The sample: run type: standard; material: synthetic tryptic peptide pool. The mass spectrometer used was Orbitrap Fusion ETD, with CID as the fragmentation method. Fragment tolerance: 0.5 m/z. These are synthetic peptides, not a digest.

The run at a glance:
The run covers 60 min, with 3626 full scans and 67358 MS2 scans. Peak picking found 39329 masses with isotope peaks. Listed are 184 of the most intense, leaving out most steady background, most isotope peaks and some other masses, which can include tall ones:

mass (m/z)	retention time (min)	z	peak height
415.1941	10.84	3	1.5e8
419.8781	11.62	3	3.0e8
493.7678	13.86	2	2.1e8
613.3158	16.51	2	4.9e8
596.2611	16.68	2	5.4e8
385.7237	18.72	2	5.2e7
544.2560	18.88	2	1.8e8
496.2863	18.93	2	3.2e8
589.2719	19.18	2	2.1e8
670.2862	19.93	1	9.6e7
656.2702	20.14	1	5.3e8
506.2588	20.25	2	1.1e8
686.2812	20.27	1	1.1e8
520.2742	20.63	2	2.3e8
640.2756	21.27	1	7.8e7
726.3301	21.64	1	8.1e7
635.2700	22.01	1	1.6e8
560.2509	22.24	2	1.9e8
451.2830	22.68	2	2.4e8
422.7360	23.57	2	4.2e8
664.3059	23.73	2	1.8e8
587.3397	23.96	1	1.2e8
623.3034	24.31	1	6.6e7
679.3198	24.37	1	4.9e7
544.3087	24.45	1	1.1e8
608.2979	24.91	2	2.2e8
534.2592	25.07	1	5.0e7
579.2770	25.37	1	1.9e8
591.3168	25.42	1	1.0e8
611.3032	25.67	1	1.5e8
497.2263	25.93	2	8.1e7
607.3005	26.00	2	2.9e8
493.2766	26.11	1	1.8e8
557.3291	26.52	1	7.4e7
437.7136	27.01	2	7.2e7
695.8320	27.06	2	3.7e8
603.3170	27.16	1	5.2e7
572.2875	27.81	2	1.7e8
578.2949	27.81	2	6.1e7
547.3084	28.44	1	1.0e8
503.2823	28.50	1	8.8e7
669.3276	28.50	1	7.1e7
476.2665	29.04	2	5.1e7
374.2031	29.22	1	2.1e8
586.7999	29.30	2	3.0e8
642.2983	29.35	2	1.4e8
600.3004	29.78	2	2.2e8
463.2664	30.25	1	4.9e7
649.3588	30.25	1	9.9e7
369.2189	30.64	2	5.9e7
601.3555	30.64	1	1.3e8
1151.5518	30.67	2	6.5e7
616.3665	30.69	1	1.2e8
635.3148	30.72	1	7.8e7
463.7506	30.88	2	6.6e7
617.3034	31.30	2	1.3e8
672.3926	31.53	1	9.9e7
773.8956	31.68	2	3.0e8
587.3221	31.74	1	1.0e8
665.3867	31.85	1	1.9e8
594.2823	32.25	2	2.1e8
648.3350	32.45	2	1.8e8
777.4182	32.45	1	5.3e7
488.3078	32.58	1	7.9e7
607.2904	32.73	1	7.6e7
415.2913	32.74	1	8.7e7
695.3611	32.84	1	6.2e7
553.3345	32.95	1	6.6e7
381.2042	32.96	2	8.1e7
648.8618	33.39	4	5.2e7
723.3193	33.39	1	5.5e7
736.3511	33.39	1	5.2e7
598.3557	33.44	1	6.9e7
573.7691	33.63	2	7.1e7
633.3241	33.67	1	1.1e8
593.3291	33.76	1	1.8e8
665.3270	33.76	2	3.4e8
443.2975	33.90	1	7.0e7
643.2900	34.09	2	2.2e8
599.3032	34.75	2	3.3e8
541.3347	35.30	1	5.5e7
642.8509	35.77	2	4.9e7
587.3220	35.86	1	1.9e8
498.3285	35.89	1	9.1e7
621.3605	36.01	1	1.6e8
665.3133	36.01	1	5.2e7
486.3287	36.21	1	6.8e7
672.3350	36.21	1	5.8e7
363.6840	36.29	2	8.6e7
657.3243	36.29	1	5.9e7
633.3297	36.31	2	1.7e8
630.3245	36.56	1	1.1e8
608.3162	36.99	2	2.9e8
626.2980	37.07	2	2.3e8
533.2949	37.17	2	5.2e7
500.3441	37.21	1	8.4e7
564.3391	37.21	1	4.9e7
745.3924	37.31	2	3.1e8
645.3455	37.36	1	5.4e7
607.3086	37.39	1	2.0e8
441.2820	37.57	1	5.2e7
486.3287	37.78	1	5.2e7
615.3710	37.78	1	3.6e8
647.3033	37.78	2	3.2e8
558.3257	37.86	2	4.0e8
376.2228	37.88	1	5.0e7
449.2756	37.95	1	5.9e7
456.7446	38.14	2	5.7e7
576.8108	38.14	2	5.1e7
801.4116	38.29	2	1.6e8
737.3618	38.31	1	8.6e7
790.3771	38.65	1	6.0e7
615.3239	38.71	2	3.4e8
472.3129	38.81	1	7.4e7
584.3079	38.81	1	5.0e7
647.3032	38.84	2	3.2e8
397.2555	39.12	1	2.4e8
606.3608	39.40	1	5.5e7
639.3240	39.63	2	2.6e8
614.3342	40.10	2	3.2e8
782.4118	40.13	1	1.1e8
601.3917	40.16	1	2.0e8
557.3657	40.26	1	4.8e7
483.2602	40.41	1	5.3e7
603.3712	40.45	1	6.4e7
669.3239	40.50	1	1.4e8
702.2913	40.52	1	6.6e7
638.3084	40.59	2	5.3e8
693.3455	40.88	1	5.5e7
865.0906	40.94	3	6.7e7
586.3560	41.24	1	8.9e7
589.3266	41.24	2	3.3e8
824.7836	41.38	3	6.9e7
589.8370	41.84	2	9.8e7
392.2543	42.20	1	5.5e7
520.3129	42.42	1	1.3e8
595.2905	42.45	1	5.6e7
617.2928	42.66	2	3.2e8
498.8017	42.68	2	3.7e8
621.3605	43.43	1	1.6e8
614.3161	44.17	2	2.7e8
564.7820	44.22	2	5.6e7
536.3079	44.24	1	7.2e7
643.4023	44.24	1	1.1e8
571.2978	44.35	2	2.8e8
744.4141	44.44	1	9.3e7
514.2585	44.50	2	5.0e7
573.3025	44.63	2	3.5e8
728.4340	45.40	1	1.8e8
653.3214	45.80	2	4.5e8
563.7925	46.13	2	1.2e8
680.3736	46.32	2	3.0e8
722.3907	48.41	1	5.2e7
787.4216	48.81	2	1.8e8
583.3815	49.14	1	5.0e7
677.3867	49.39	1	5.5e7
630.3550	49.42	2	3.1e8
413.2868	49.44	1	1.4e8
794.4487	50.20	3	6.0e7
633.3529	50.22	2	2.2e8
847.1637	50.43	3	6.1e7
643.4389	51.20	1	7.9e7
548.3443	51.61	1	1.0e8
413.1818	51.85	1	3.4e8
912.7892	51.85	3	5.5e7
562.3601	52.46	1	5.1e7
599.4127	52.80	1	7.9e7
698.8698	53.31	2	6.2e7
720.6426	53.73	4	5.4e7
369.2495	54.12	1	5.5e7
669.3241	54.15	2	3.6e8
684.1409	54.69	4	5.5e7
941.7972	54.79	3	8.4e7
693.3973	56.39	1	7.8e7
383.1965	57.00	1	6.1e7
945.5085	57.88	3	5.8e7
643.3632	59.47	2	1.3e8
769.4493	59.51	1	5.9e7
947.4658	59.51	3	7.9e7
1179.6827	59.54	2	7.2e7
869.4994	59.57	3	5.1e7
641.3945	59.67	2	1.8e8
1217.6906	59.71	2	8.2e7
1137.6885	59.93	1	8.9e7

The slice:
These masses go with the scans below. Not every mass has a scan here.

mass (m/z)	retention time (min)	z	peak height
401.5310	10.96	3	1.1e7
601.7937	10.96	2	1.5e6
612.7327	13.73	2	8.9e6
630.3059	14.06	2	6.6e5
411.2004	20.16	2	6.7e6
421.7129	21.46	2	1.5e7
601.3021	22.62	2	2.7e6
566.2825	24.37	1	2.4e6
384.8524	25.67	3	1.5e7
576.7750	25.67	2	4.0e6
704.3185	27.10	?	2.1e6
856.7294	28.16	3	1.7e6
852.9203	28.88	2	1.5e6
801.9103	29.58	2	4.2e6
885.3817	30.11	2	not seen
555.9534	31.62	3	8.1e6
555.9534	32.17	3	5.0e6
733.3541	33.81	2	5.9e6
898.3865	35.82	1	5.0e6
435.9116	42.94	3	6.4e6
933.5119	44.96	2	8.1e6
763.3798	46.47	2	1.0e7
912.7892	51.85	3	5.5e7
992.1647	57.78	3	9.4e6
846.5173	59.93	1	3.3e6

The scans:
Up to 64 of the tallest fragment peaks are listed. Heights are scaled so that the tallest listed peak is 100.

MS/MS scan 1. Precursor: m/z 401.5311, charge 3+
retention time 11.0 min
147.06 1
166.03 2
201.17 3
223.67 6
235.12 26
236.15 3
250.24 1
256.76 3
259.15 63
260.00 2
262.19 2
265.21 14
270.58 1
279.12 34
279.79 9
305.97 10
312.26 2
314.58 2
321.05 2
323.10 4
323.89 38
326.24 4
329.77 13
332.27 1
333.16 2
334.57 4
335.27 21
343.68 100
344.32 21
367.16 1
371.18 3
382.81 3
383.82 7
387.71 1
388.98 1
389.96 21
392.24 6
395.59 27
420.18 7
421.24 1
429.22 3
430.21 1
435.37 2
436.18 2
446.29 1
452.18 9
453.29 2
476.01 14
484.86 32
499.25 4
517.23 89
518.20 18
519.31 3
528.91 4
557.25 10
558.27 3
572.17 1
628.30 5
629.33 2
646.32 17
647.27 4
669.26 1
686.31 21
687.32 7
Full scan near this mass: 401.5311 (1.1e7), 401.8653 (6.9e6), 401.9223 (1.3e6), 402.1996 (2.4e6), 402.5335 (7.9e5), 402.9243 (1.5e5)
Ions assigned:
ion	m/z
b6 2+	343.68
y5	517.23
y5 2+	259.15
y6 2+	323.89
b5 2+	279.12
y9 2+	484.86
p-H2O 3+	395.59
b2	235.12
b6	686.31
y5 M+1	518.20
y6	646.32
b5	557.25
y4	420.18
b6 M+1	687.32
b7 2+	392.24
y6-H2O	628.30
b10 2+	528.91
y6 M+1	647.27
y5-H2O	499.25
b5 M+1	558.27
b4	429.22
y3	333.16
y2	262.19
y6-H2O M+1	629.33
b4 M+1	430.21
y4 M+1	421.24
Peptide: PHPPQEPSADK
Assignment confidence: 99%
Alternatives: -

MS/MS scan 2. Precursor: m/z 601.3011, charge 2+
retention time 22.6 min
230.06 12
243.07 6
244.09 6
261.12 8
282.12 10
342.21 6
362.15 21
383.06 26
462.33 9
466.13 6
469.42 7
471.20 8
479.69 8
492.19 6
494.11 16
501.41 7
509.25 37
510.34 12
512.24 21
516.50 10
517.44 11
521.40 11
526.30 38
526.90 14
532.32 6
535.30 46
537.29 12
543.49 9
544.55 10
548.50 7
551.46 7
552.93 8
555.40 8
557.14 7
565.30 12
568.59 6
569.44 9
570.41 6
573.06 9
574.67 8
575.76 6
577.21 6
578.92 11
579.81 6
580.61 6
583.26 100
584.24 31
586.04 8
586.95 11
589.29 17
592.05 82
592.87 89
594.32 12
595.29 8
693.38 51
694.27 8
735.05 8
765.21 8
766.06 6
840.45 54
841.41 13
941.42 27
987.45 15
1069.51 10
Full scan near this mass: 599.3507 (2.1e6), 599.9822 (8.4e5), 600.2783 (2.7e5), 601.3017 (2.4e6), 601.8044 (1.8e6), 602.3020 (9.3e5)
Ions assigned:
ion	m/z
p-H2O 2+	592.05
b8	840.45
b7	693.38
b10 2+	535.30
y4	509.25
b9	941.42
y3	362.15
y9	987.45
b8 M+1	841.41
y4 M+1	510.34
b6	594.32
b10	1069.51
b7 M+1	694.27
y2	261.12
y4-NH3	492.19
b6-NH3	577.21
y2-H2O	243.07
Peptide: TIGHGQVFTQN
Assignment confidence: 99%
Alternatives: -

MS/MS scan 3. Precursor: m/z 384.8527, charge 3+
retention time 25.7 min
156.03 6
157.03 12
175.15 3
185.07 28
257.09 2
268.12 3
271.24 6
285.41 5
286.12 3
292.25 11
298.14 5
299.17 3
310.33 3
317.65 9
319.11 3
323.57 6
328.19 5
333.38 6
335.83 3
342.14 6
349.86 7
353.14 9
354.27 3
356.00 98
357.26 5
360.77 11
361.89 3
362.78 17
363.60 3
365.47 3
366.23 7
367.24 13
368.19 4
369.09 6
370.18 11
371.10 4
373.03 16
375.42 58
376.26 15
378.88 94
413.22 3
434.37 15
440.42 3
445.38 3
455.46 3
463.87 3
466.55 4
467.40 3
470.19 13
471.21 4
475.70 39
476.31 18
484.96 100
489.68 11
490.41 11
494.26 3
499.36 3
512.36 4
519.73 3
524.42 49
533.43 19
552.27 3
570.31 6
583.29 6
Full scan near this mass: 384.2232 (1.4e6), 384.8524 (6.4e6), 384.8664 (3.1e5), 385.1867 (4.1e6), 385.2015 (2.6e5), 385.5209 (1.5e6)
Ions assigned:
ion	m/z
y9 2+	484.96
y10 3+	356.00
p-H2O 3+	378.88
y10-H2O 2+	524.42
b2	185.07
y10 2+	533.43
y8 2+	434.37
y5	470.19
a2	157.03
y7 2+	360.77
y6 2+	292.25
b10-H2O 2+	490.41
b5	570.31
y1	156.03
y6	583.29
y3	298.14
y5 M+1	471.21
y4	413.22
b3	286.12
Peptide: SPTFHLGDAAH
Assignment confidence: 99%
Alternatives: -

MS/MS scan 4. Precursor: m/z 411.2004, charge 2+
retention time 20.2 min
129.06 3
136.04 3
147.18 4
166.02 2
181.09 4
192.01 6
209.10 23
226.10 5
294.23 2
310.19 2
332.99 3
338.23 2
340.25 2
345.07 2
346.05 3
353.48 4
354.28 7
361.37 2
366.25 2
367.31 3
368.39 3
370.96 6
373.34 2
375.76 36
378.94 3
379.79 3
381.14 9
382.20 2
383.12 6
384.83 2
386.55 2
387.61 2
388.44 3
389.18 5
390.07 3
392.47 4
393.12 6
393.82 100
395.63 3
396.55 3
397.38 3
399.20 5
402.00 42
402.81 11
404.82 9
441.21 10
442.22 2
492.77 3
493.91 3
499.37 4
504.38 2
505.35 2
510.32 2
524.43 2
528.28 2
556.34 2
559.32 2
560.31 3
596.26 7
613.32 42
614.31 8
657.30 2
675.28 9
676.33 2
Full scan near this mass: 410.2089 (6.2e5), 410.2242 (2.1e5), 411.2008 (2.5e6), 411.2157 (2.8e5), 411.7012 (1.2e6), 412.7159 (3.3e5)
Ions assigned:
ion	m/z
p-H2O 2+	402.00
y5	613.32
y6 2+	375.76
b2	209.10
y3	441.21
b6	675.28
b4	381.14
y5 M+1	614.31
y5-NH3	596.26
y1	147.18
a2	181.09
y1-H2O	129.06
b6 M+1	676.33
y3 M+1	442.22
b5	528.28
b6-H2O	657.30
y2	294.23
b4 M+1	382.20
Peptide: AHGDFFK
Assignment confidence: 99%
Alternatives: -

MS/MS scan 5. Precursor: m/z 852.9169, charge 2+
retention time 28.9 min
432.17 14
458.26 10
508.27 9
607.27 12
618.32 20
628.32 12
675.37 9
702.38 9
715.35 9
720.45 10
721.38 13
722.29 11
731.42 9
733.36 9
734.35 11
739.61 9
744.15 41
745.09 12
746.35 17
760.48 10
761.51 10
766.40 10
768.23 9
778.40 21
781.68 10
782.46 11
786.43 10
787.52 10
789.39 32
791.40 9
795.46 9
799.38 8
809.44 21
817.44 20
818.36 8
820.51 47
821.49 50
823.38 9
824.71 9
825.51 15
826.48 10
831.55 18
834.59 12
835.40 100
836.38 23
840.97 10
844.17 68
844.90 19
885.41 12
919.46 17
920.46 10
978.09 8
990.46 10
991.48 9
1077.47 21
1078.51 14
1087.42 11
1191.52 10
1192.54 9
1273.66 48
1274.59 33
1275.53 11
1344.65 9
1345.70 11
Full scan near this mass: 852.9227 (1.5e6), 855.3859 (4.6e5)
Ions assigned:
ion	m/z
p-H2O 2+	844.17
y12-NH3	1273.66
y7	820.51
y14 2+	744.15
y12-NH3 M+1	1274.59
y10	1077.47
y5	618.32
y8	919.46
y10 M+1	1078.51
b6	628.32
b9	885.41
b11	1087.42
y9	990.46
y11	1191.52
y8 M+1	920.46
y4	458.26
b8	786.43
y6	733.36
b7	715.35
b13	1344.65
y11 M+1	1192.54
Peptide: M[Oxidation]APVVNSAVSDC[Carbamidomethyl]PTLK
Assignment confidence: 99%
Alternatives: -

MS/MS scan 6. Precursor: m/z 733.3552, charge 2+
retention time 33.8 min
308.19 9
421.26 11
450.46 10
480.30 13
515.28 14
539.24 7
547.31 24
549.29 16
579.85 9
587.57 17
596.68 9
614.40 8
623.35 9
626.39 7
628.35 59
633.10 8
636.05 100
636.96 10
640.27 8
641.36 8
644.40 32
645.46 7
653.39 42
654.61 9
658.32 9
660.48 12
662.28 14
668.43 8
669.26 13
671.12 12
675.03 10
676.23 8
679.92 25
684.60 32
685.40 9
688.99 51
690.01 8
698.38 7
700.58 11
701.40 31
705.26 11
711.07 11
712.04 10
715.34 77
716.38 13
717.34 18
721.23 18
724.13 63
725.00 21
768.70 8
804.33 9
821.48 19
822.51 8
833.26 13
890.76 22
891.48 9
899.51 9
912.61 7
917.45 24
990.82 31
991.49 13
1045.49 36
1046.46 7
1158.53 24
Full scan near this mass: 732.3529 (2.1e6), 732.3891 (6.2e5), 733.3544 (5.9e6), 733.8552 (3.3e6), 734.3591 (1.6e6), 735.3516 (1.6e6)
Ions assigned:
ion	m/z
p-H2O 2+	724.13
b12 2+	688.99
b11 2+	653.39
b9	1045.49
b10	1158.53
b8	917.45
b6	717.34
y5	549.29
y6	662.28
y4	421.26
y3	308.19
b7	804.33
b8-H2O	899.51
y8	912.61
b9 M+1	1046.46
Peptide: LSHDTYSLQLM[Oxidation]AA
Assignment confidence: 99%
Alternatives: -

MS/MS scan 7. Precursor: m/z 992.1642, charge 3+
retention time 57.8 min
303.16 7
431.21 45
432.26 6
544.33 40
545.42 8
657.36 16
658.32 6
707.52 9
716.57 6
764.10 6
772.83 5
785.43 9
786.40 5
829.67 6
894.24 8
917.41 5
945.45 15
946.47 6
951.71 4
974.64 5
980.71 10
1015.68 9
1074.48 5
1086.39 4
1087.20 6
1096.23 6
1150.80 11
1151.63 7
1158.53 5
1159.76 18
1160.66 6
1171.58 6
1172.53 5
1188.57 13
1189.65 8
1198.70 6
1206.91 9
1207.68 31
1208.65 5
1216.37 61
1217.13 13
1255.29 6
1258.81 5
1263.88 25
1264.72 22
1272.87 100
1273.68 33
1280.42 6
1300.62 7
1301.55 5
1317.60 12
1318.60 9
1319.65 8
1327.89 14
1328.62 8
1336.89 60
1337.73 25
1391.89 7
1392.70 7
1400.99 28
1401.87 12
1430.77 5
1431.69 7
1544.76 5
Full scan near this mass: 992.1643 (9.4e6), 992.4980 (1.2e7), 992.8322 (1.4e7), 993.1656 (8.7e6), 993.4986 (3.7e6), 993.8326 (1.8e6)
Ions assigned:
ion	m/z
b22 2+	1272.87
b21 2+	1216.37
b23 2+	1336.89
y3	431.21
y4	544.33
b24 2+	1400.99
b22-H2O 2+	1263.88
b20 2+	1159.76
y5	657.36
y7	945.45
b23-H2O 2+	1327.89
y9	1188.57
y10	1317.60
b20-H2O 2+	1150.80
b18 2+	1015.68
y10 M+1	1318.60
b13-H2O 2+	707.52
y6	785.43
y9 M+1	1189.65
y4 M+1	545.42
b16 2+	894.24
y2	303.16
y10-NH3	1300.62
b13	1431.69
y3 M+1	432.26
b15 2+	829.67
y5 M+1	658.32
y7 M+1	946.47
y9-NH3	1171.58
b13 2+	716.57
b10	1158.53
b14	1544.76
y11	1430.77
y8	1074.48
b8	917.41
y10-NH3 M+1	1301.55
Peptide: LSHDTYSLQLMAALLENEC[Carbamidomethyl]QILQQR
Assignment confidence: 99%
Alternatives: -

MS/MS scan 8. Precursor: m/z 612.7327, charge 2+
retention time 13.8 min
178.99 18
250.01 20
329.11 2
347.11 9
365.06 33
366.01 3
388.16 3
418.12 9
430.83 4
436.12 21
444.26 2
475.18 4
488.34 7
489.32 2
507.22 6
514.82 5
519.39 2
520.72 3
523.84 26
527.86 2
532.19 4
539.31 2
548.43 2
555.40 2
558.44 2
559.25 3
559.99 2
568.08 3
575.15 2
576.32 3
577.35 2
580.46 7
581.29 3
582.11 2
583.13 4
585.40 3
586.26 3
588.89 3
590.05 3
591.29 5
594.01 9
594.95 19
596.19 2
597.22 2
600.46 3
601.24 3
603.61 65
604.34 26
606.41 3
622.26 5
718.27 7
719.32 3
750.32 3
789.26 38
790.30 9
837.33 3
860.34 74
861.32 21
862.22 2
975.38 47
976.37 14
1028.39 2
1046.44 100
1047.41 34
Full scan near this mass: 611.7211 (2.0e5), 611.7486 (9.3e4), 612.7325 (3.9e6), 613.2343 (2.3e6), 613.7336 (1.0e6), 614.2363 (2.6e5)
Ions assigned:
ion	m/z
b10	1046.44
b8	860.34
p-H2O 2+	603.61
b9	975.38
b7	789.26
b10 M+1	1047.41
y3	365.06
b10 2+	523.84
b8 M+1	861.32
y4	436.12
y2	250.01
y1	178.99
b9 M+1	976.37
y3-H2O	347.11
b7 M+1	790.30
y4-H2O	418.12
b6	718.27
y5	507.22
y6	622.26
b4	475.18
b3	388.16
y8	837.33
y7	750.32
y3 M+1	366.01
b6 M+1	719.32
b10-H2O	1028.39
Peptide: HSYSQDAADAC[Carbamidomethyl]
Assignment confidence: 99%
Alternatives: -

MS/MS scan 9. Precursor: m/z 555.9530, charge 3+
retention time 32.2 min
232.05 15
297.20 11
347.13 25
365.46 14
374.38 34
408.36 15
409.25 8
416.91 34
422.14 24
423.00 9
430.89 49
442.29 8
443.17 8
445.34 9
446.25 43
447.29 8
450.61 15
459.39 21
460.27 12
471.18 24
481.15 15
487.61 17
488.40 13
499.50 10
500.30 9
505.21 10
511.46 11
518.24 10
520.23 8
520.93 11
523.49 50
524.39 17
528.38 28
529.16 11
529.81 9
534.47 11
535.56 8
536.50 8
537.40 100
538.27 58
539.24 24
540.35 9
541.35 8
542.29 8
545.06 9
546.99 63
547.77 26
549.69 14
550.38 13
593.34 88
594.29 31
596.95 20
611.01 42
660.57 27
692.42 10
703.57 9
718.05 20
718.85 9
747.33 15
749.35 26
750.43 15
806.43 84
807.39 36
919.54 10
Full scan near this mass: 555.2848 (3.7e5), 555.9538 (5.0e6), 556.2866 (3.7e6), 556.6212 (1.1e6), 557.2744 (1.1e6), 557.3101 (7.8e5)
Ions assigned:
ion	m/z
b9 2+	537.40
y4	593.34
y6	806.43
b7 2+	430.89
y6 M+1	807.39
b6 2+	374.38
y4 M+1	594.29
b6	747.33
y5	692.42
y7	919.54
Peptide: QVMRMTLNVMTWR
Assignment confidence: 85%
Alternatives: -

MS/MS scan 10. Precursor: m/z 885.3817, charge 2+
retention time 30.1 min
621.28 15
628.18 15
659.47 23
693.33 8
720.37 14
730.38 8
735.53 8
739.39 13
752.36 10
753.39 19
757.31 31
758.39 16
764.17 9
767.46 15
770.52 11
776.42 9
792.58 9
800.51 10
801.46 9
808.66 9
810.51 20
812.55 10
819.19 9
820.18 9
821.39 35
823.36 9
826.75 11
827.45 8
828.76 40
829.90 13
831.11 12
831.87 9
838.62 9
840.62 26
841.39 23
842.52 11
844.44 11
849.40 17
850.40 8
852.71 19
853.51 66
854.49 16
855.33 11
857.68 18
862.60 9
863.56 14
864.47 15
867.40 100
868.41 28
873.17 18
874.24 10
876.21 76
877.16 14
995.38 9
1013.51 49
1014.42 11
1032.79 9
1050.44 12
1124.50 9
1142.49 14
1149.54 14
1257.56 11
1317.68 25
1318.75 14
Ions assigned:
ion	m/z
p-H2O 2+	876.21
y9	1013.51
b6	757.31
b6 M+1	758.39
b5	628.18
y5	621.28
y6	720.37
y10	1142.49
b10	1149.54
b6-H2O	739.39
b9	1050.44
y11	1257.56
y9 M+1	1014.42
y13 2+	752.36
y10-H2O	1124.50
Peptide: HEM[Oxidation]VDEPPVVC[Carbamidomethyl]SHFA
Assignment confidence: 99%
Alternatives: -

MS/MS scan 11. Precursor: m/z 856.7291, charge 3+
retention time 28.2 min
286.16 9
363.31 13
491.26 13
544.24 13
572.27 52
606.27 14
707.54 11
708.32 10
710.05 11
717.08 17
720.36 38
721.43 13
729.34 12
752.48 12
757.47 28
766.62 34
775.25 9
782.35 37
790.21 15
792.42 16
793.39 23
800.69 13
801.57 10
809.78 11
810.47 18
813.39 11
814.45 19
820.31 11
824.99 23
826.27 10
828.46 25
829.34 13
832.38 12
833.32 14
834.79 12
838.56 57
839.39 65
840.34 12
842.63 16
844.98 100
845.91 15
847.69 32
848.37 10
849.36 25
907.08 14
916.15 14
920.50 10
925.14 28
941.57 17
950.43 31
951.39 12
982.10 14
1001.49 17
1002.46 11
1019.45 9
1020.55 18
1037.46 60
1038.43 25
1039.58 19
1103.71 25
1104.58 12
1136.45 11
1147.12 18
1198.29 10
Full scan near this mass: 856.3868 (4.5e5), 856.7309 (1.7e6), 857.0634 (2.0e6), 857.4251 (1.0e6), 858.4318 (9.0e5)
Ions assigned:
ion	m/z
y9	1037.46
b11 2+	572.27
y6	720.36
b14 2+	766.62
y8	950.43
b17 2+	925.14
b20 2+	1103.71
y7	849.36
b8	828.46
y9 M+1	1038.43
y14 2+	814.45
b21 2+	1147.12
b13 2+	717.08
b9	941.57
y5	606.27
b18 2+	982.10
b8 M+1	829.34
y6 M+1	721.43
y4	491.26
y3	363.31
y7-NH3	832.38
y8 M+1	951.39
b7	729.34
y10	1136.45
y16 2+	920.50
y9-H2O	1019.45
Peptide: KIEDGSVVLDSC[Carbamidomethyl]EVSTENDQSTR
Assignment confidence: 99%
Alternatives: -

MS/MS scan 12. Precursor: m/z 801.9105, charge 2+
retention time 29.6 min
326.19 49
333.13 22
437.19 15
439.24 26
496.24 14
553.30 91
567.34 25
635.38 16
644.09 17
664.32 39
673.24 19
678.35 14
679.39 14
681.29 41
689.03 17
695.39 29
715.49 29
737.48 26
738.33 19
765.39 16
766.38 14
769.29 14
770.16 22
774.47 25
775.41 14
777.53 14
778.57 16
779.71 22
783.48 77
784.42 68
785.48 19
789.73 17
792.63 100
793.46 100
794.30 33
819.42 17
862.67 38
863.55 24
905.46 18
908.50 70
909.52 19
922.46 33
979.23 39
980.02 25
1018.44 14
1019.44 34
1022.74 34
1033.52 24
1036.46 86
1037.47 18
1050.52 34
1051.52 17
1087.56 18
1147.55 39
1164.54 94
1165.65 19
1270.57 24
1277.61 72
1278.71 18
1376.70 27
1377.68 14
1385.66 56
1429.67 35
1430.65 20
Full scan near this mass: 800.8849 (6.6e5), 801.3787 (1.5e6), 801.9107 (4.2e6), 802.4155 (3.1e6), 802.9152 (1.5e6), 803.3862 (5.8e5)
Ions assigned:
ion	m/z
p-H2O 2+	792.63
y10	1164.54
y5	553.30
y9	1036.46
y11	1277.61
y8	908.50
b12	1385.66
b3	326.19
y6	681.29
y6-NH3	664.32
b9	1050.52
b8	922.46
b6	695.39
y12	1376.70
b4	439.24
b5	567.34
b9-NH3	1033.52
b11	1270.57
y3	333.13
y10 M+1	1165.65
y8 M+1	909.52
y11 M+1	1278.71
b8-NH3	905.46
y9 M+1	1037.47
y12 2+	689.03
b9 M+1	1051.52
y12 M+1	1377.68
b6-NH3	678.35
y9-H2O	1018.44
y4	496.24
Peptide: PEVLQQNLQGYDAK
Assignment confidence: 99%
Alternatives: -

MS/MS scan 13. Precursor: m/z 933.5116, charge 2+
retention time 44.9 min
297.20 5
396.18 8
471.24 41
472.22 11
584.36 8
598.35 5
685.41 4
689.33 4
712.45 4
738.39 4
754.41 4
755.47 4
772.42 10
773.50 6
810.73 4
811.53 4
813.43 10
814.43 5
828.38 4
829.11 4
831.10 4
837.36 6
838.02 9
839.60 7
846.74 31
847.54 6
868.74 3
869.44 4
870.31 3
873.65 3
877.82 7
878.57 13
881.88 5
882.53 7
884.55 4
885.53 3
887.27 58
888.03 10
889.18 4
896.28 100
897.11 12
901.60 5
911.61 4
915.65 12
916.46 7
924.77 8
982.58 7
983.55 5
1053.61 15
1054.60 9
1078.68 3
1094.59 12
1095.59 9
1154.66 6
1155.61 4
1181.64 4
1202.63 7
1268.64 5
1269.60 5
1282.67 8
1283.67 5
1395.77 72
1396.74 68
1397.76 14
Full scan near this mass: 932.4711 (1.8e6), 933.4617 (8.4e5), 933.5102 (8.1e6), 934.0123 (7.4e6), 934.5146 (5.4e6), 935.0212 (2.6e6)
Ions assigned:
ion	m/z
b17 2+	896.28
b13	1395.77
b13 M+1	1396.74
y5	471.24
b16 2+	846.74
b10	1053.61
y11	1094.59
y5 M+1	472.22
y8	813.43
b7	772.42
y11 M+1	1095.59
b10 M+1	1054.60
b12	1282.67
y6	584.36
b9	982.58
b11	1154.66
b7 M+1	773.50
y8 M+1	814.43
y13	1268.64
b12 M+1	1283.67
y13 M+1	1269.60
b9 M+1	983.55
b5	598.35
y7	712.45
y9	884.55
b7-H2O	754.41
y12	1181.64
b8	869.44
b11 M+1	1155.61
b6	685.41
Peptide: HFVTISSPLATQIPQAVG
Assignment confidence: 99%
Alternatives: -

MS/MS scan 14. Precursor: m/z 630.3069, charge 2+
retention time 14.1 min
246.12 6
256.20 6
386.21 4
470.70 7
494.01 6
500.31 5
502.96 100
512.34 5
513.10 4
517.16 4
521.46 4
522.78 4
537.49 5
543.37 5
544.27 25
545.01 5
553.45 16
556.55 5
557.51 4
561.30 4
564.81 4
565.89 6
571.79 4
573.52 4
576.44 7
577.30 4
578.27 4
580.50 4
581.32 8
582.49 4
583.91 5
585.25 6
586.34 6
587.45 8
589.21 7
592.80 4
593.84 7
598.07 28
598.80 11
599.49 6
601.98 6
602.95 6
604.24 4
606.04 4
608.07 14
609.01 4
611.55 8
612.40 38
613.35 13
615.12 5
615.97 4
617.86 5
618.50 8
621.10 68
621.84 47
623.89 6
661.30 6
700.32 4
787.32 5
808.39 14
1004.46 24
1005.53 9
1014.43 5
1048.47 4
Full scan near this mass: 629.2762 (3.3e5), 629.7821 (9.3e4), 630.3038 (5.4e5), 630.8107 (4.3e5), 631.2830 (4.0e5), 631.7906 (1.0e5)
Ions assigned:
ion	m/z
y9 2+ or y4	502.96
p-H2O 2+	621.10
y10-H2O 2+	544.27
y9	1004.46
y10 2+	553.45
y7	808.39
y9 M+1	1005.53
b6-H2O	581.32
y6	661.30
y2	246.12
b3	256.20
b10	1014.43
y5	604.24
Peptide: GPTPVM[Oxidation]GTQEAR
Assignment confidence: 99%
Alternatives: -

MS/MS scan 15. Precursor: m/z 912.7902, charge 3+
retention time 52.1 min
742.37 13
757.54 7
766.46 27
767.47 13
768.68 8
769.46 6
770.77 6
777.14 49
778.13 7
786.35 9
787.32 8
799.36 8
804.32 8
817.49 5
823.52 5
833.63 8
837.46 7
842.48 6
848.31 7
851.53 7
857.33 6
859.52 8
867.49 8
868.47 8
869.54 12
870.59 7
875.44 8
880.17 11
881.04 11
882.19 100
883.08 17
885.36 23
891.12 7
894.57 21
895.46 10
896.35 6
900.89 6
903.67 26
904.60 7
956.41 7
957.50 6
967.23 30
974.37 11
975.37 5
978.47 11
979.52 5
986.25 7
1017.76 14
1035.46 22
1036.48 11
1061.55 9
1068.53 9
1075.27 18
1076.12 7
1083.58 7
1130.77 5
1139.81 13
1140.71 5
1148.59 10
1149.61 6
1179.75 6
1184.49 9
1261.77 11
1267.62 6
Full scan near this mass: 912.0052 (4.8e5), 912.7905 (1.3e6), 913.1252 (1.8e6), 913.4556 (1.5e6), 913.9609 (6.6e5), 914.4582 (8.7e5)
Ions assigned:
ion	m/z
y16 2+	882.19
y14 2+	777.14
y18 2+	967.23
y6	766.46
b8-H2O	885.36
y9	1035.46
y20 2+	1075.27
y19 2+	1017.76
y21 2+	1139.81
y6 M+1	767.47
y8	978.47
b9	974.37
y9 M+1	1036.48
y23 2+ or y11	1261.77
y10	1148.59
b11	1184.49
b7	804.32
y15 2+	833.63
b16 2+	851.53
y10 M+1	1149.61
y8 M+1	979.52
b9 M+1	975.37
Peptide: VDDEEDTVAPLPGHLLGPDPYALFR
Assignment confidence: 99%
Alternatives: -

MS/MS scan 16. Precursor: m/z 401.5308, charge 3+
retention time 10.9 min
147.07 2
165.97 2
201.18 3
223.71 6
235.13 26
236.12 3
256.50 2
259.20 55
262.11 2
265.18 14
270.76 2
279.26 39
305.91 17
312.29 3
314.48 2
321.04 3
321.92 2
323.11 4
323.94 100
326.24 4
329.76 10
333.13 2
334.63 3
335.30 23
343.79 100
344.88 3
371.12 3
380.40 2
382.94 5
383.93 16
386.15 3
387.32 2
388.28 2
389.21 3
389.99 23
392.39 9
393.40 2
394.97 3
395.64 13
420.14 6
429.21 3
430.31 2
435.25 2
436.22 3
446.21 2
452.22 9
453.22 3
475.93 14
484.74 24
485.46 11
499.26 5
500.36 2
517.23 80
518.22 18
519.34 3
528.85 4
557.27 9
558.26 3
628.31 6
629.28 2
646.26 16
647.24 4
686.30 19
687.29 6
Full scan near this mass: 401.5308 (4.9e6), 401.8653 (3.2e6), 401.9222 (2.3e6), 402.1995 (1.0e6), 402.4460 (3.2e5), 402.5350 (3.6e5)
Same precursor as scan 1 and at about the same time. Shared peaks include that scan's b10 2+, y3, y4, y5, y5 2+, y6, y6 2+ and y9 2+.
Ions assigned:
ion	m/z
y6 2+	323.94
b6 2+	343.79
y5	517.23
y5 2+	259.20
b5 2+	279.26
b2	235.13
y9 2+	484.74
b6	686.30
y5 M+1	518.22
y6	646.26
y9-H2O 2+	475.93
p-H2O 3+	395.64
b5	557.27
b7 2+	392.39
y4	420.14
y6-H2O	628.31
b6 M+1	687.29
y5-H2O	499.26
b10 2+	528.85
y6 M+1	647.24
b5 M+1	558.26
b4	429.21
y3	333.13
y5-H2O M+1	500.36
y6-H2O M+1	629.28
Peptide: PHPPQEPSADK
Assignment confidence: 99%
Alternatives: -

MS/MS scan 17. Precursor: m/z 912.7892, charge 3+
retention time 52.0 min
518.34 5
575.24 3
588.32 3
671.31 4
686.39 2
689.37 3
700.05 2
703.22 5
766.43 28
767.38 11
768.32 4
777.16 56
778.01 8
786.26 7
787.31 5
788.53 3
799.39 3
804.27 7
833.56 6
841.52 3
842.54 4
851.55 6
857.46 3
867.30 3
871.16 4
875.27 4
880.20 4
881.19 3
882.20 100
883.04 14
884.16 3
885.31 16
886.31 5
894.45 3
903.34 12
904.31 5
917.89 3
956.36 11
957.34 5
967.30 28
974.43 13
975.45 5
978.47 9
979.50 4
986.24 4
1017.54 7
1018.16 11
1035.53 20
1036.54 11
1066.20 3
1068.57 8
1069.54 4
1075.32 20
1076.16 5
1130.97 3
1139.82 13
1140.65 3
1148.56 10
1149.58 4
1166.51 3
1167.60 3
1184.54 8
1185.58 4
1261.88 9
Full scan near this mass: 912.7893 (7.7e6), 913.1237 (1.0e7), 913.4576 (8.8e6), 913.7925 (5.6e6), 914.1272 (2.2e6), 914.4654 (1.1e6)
The same precursor as scan 15 and at about the same time. Recurring here: scan 15's y9, y10, y14 2+, y15 2+, y16 2+, y18 2+, y20 2+ and y21 2+.
Ions assigned:
ion	m/z
y16 2+	882.20
y14 2+	777.16
y6	766.43
y18 2+	967.30
y9	1035.53
y20 2+	1075.32
b8-H2O	885.31
y21 2+	1139.82
b9	974.43
b8	903.34
y6 M+1	767.38
y9 M+1	1036.54
b9-H2O	956.36
y10	1148.56
y23 2+	1261.88
y8	978.47
b11	1184.54
b7	804.27
b16 2+	851.55
y15 2+	833.56
b8-H2O M+1	886.31
b9 M+1	975.45
b9-H2O M+1	957.34
b8 M+1	904.31
b6	703.22
y10 M+1	1149.58
b11 M+1	1185.58
y8 M+1	979.50
b5	588.32
b11-H2O	1166.51
y12 2+	700.05
Peptide: VDDEEDTVAPLPGHLLGPDPYALFR
Assignment confidence: 99%
Alternatives: -

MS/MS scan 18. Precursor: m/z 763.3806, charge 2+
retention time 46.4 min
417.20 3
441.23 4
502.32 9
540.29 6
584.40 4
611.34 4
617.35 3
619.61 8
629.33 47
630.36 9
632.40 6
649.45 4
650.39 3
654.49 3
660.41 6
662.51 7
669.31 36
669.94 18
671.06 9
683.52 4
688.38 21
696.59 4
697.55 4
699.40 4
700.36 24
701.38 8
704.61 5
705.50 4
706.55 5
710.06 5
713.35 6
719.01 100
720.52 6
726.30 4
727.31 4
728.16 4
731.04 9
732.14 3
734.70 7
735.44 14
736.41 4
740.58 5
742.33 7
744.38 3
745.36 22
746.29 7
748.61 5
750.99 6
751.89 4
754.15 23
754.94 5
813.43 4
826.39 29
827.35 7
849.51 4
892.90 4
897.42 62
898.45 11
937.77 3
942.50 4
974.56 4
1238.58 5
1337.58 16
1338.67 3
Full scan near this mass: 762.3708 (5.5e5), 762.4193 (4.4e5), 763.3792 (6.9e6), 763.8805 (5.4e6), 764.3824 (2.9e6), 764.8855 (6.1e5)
Ions assigned:
ion	m/z
b13 2+	719.01
b8	897.42
y6	629.33
b12 2+	669.31
b7	826.39
y7	700.36
p-H2O 2+	754.15
b12	1337.58
b8 M+1	898.45
y6 M+1	630.36
y7 M+1	701.38
b7 M+1	827.35
b6	713.35
b11	1238.58
y8	813.43
y6-H2O	611.34
y9	942.50
b5	584.40
y4	417.20
b12 M+1	1338.67
Peptide: HADFLELAPDEVVA
Assignment confidence: 99%
Alternatives: -

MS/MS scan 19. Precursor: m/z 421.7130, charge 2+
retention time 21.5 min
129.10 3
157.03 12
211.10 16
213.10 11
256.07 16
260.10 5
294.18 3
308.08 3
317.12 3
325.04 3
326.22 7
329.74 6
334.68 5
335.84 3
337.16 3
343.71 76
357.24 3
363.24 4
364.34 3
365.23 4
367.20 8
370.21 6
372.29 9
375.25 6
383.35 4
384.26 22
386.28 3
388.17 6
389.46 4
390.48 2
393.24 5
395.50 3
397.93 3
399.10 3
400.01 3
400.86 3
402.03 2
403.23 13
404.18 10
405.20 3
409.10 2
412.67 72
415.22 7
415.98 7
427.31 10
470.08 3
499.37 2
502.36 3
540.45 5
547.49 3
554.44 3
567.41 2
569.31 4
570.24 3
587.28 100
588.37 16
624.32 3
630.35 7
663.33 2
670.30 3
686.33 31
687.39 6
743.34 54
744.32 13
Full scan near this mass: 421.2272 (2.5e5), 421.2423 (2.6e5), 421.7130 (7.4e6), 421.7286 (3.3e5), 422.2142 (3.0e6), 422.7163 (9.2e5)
Ions assigned:
ion	m/z
y5	587.28
y6 2+	343.71
p-H2O 2+	412.67
y7	743.34
y6	686.33
b7 2+	384.26
b3	256.07
y5 M+1	588.37
y7 M+1	744.32
b2	157.03
y2	213.10
y4	427.31
y7 2+	372.29
b6	630.35
y3	326.22
y6 M+1	687.39
y5-H2O	569.31
a2	129.10
Peptide: VGVC[Carbamidomethyl]TLHG
Assignment confidence: 99%
Alternatives: -

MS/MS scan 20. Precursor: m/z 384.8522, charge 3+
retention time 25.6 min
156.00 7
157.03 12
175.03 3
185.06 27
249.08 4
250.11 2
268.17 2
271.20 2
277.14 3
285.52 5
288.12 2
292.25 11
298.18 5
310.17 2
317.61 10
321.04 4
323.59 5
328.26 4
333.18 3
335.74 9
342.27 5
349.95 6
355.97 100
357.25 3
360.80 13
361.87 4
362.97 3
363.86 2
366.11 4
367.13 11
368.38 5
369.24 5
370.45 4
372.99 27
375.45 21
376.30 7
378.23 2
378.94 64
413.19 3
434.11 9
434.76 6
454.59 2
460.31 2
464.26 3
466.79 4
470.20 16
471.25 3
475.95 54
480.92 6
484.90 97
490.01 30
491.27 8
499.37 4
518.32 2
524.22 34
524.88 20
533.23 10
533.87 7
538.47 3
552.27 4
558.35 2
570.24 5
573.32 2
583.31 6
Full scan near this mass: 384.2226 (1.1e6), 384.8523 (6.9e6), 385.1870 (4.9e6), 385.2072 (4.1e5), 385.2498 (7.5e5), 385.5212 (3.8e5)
Same precursor as scan 3 and at about the same time. Recurring here: that scan's y5, y6, y6 2+, y7 2+, y8 2+, y9 2+, y10 2+ and y10 3+.
Ions assigned:
ion	m/z
y10 3+	355.97
y9 2+	484.90
p-H2O 3+	378.94
y9-H2O 2+	475.95
b2	185.06
y5	470.20
y7 2+	360.80
a2	157.03
y6 2+	292.25
y10 2+	533.23
y8 2+	434.11
y1	156.00
y6	583.31
b5	570.24
y3	298.18
y5 M+1	471.25
y4	413.19
Peptide: SPTFHLGDAAH
Assignment confidence: 99%
Alternatives: -

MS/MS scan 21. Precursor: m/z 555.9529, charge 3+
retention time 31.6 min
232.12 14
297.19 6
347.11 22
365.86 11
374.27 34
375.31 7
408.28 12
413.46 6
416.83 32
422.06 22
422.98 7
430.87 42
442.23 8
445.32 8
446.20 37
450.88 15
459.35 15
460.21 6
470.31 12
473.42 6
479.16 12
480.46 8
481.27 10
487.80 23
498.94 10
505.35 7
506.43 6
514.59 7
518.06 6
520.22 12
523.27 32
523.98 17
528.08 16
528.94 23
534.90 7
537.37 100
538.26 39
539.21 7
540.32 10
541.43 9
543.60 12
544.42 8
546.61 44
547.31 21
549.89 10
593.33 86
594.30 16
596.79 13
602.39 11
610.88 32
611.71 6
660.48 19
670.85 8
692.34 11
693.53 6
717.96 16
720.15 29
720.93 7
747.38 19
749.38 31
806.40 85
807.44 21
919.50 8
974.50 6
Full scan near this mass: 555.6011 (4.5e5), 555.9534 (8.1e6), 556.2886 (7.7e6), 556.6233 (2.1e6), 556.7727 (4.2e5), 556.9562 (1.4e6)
The same precursor as scan 9. The peaks in common include that scan's b6, b6 2+, b7 2+, b9 2+, y4, y5, y6 and y7.
Ions assigned:
ion	m/z
b9 2+	537.37
y4	593.33
y6	806.40
b7 2+	430.87
b6 2+	374.27
y11 2+	720.15
b8 2+	487.80
y6 M+1	807.44
b6	747.38
y4 M+1	594.30
y5	692.34
y7	919.50
y11 3+	480.46
y3-NH3	445.32
b8	974.50
y4 2+	297.19
y5 M+1	693.53
Peptide: QVMRMTLNVMTWR
Assignment confidence: 99%
Alternatives: -

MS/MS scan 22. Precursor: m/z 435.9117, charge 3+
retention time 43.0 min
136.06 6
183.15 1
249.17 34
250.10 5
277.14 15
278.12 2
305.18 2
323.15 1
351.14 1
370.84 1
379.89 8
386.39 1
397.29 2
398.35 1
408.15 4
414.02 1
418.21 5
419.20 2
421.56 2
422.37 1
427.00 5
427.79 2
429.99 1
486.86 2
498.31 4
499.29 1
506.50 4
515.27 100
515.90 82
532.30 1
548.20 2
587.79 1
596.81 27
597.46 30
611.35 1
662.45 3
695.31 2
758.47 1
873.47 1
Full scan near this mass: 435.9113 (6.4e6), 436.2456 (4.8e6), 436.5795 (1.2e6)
Ions assigned:
ion	m/z
y9 2+	515.27
a2	249.17
y10 2+	596.81
b2	277.14
y6 2+	379.89
immonium Y	136.06
y4	498.31
y9-H2O 2+	506.50
b5	548.20
y8 2+	486.86
b6	695.31
y5	611.35
y7	873.47
y4 M+1	499.29
y6	758.47
Peptide: LYGVDFLTLHK
Assignment confidence: 99%
Alternatives: -

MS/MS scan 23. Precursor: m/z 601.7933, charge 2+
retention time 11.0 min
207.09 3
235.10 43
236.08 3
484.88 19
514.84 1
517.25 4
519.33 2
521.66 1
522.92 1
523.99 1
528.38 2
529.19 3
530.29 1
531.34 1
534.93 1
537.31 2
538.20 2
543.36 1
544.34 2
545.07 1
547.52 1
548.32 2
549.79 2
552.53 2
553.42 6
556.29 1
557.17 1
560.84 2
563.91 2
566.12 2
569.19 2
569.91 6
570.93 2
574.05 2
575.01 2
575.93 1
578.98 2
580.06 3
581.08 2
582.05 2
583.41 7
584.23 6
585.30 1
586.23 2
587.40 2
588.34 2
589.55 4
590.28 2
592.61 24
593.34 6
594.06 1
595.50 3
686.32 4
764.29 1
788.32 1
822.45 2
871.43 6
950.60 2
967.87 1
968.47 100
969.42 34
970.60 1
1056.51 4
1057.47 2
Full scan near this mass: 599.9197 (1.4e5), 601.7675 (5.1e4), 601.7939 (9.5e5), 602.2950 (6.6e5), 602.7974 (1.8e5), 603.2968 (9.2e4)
Same neutral mass as scan 1, at another charge and at about the same time. Shared peaks include that scan's b2, b6, y5 and y9 2+.
Ions assigned:
ion	m/z
y9	968.47
b2	235.10
y9 M+1	969.42
p-H2O 2+	592.61
y9 2+	484.88
y10 2+	553.42
y8	871.43
y5	517.25
b6	686.32
b10	1056.51
a2	207.09
y10-H2O 2+	544.34
b10 M+1	1057.47
Peptide: PHPPQEPSADK
Assignment confidence: 99%
Alternatives: -

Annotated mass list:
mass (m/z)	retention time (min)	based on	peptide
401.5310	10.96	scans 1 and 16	PHPPQEPSADK
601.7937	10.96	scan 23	PHPPQEPSADK
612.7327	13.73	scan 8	HSYSQDAADAC[Carbamidomethyl]
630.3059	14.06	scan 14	GPTPVM[Oxidation]GTQEAR
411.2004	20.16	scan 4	AHGDFFK
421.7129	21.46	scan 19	VGVC[Carbamidomethyl]TLHG
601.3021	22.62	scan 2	TIGHGQVFTQN
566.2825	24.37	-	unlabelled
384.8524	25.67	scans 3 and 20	SPTFHLGDAAH
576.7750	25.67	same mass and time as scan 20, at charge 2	SPTFHLGDAAH
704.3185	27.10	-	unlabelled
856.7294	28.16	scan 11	KIEDGSVVLDSC[Carbamidomethyl]EVSTENDQSTR
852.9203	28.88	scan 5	M[Oxidation]APVVNSAVSDC[Carbamidomethyl]PTLK
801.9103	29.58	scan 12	PEVLQQNLQGYDAK
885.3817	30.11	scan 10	HEM[Oxidation]VDEPPVVC[Carbamidomethyl]SHFA
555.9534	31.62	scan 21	QVMRMTLNVMTWR
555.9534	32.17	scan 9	QVMRMTLNVMTWR
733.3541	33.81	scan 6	LSHDTYSLQLM[Oxidation]AA
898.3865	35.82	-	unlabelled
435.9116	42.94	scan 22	LYGVDFLTLHK
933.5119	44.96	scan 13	HFVTISSPLATQIPQAVG
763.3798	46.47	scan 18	HADFLELAPDEVVA
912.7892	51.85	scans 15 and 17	VDDEEDTVAPLPGHLLGPDPYALFR
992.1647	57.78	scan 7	LSHDTYSLQLMAALLENEC[Carbamidomethyl]QILQQR
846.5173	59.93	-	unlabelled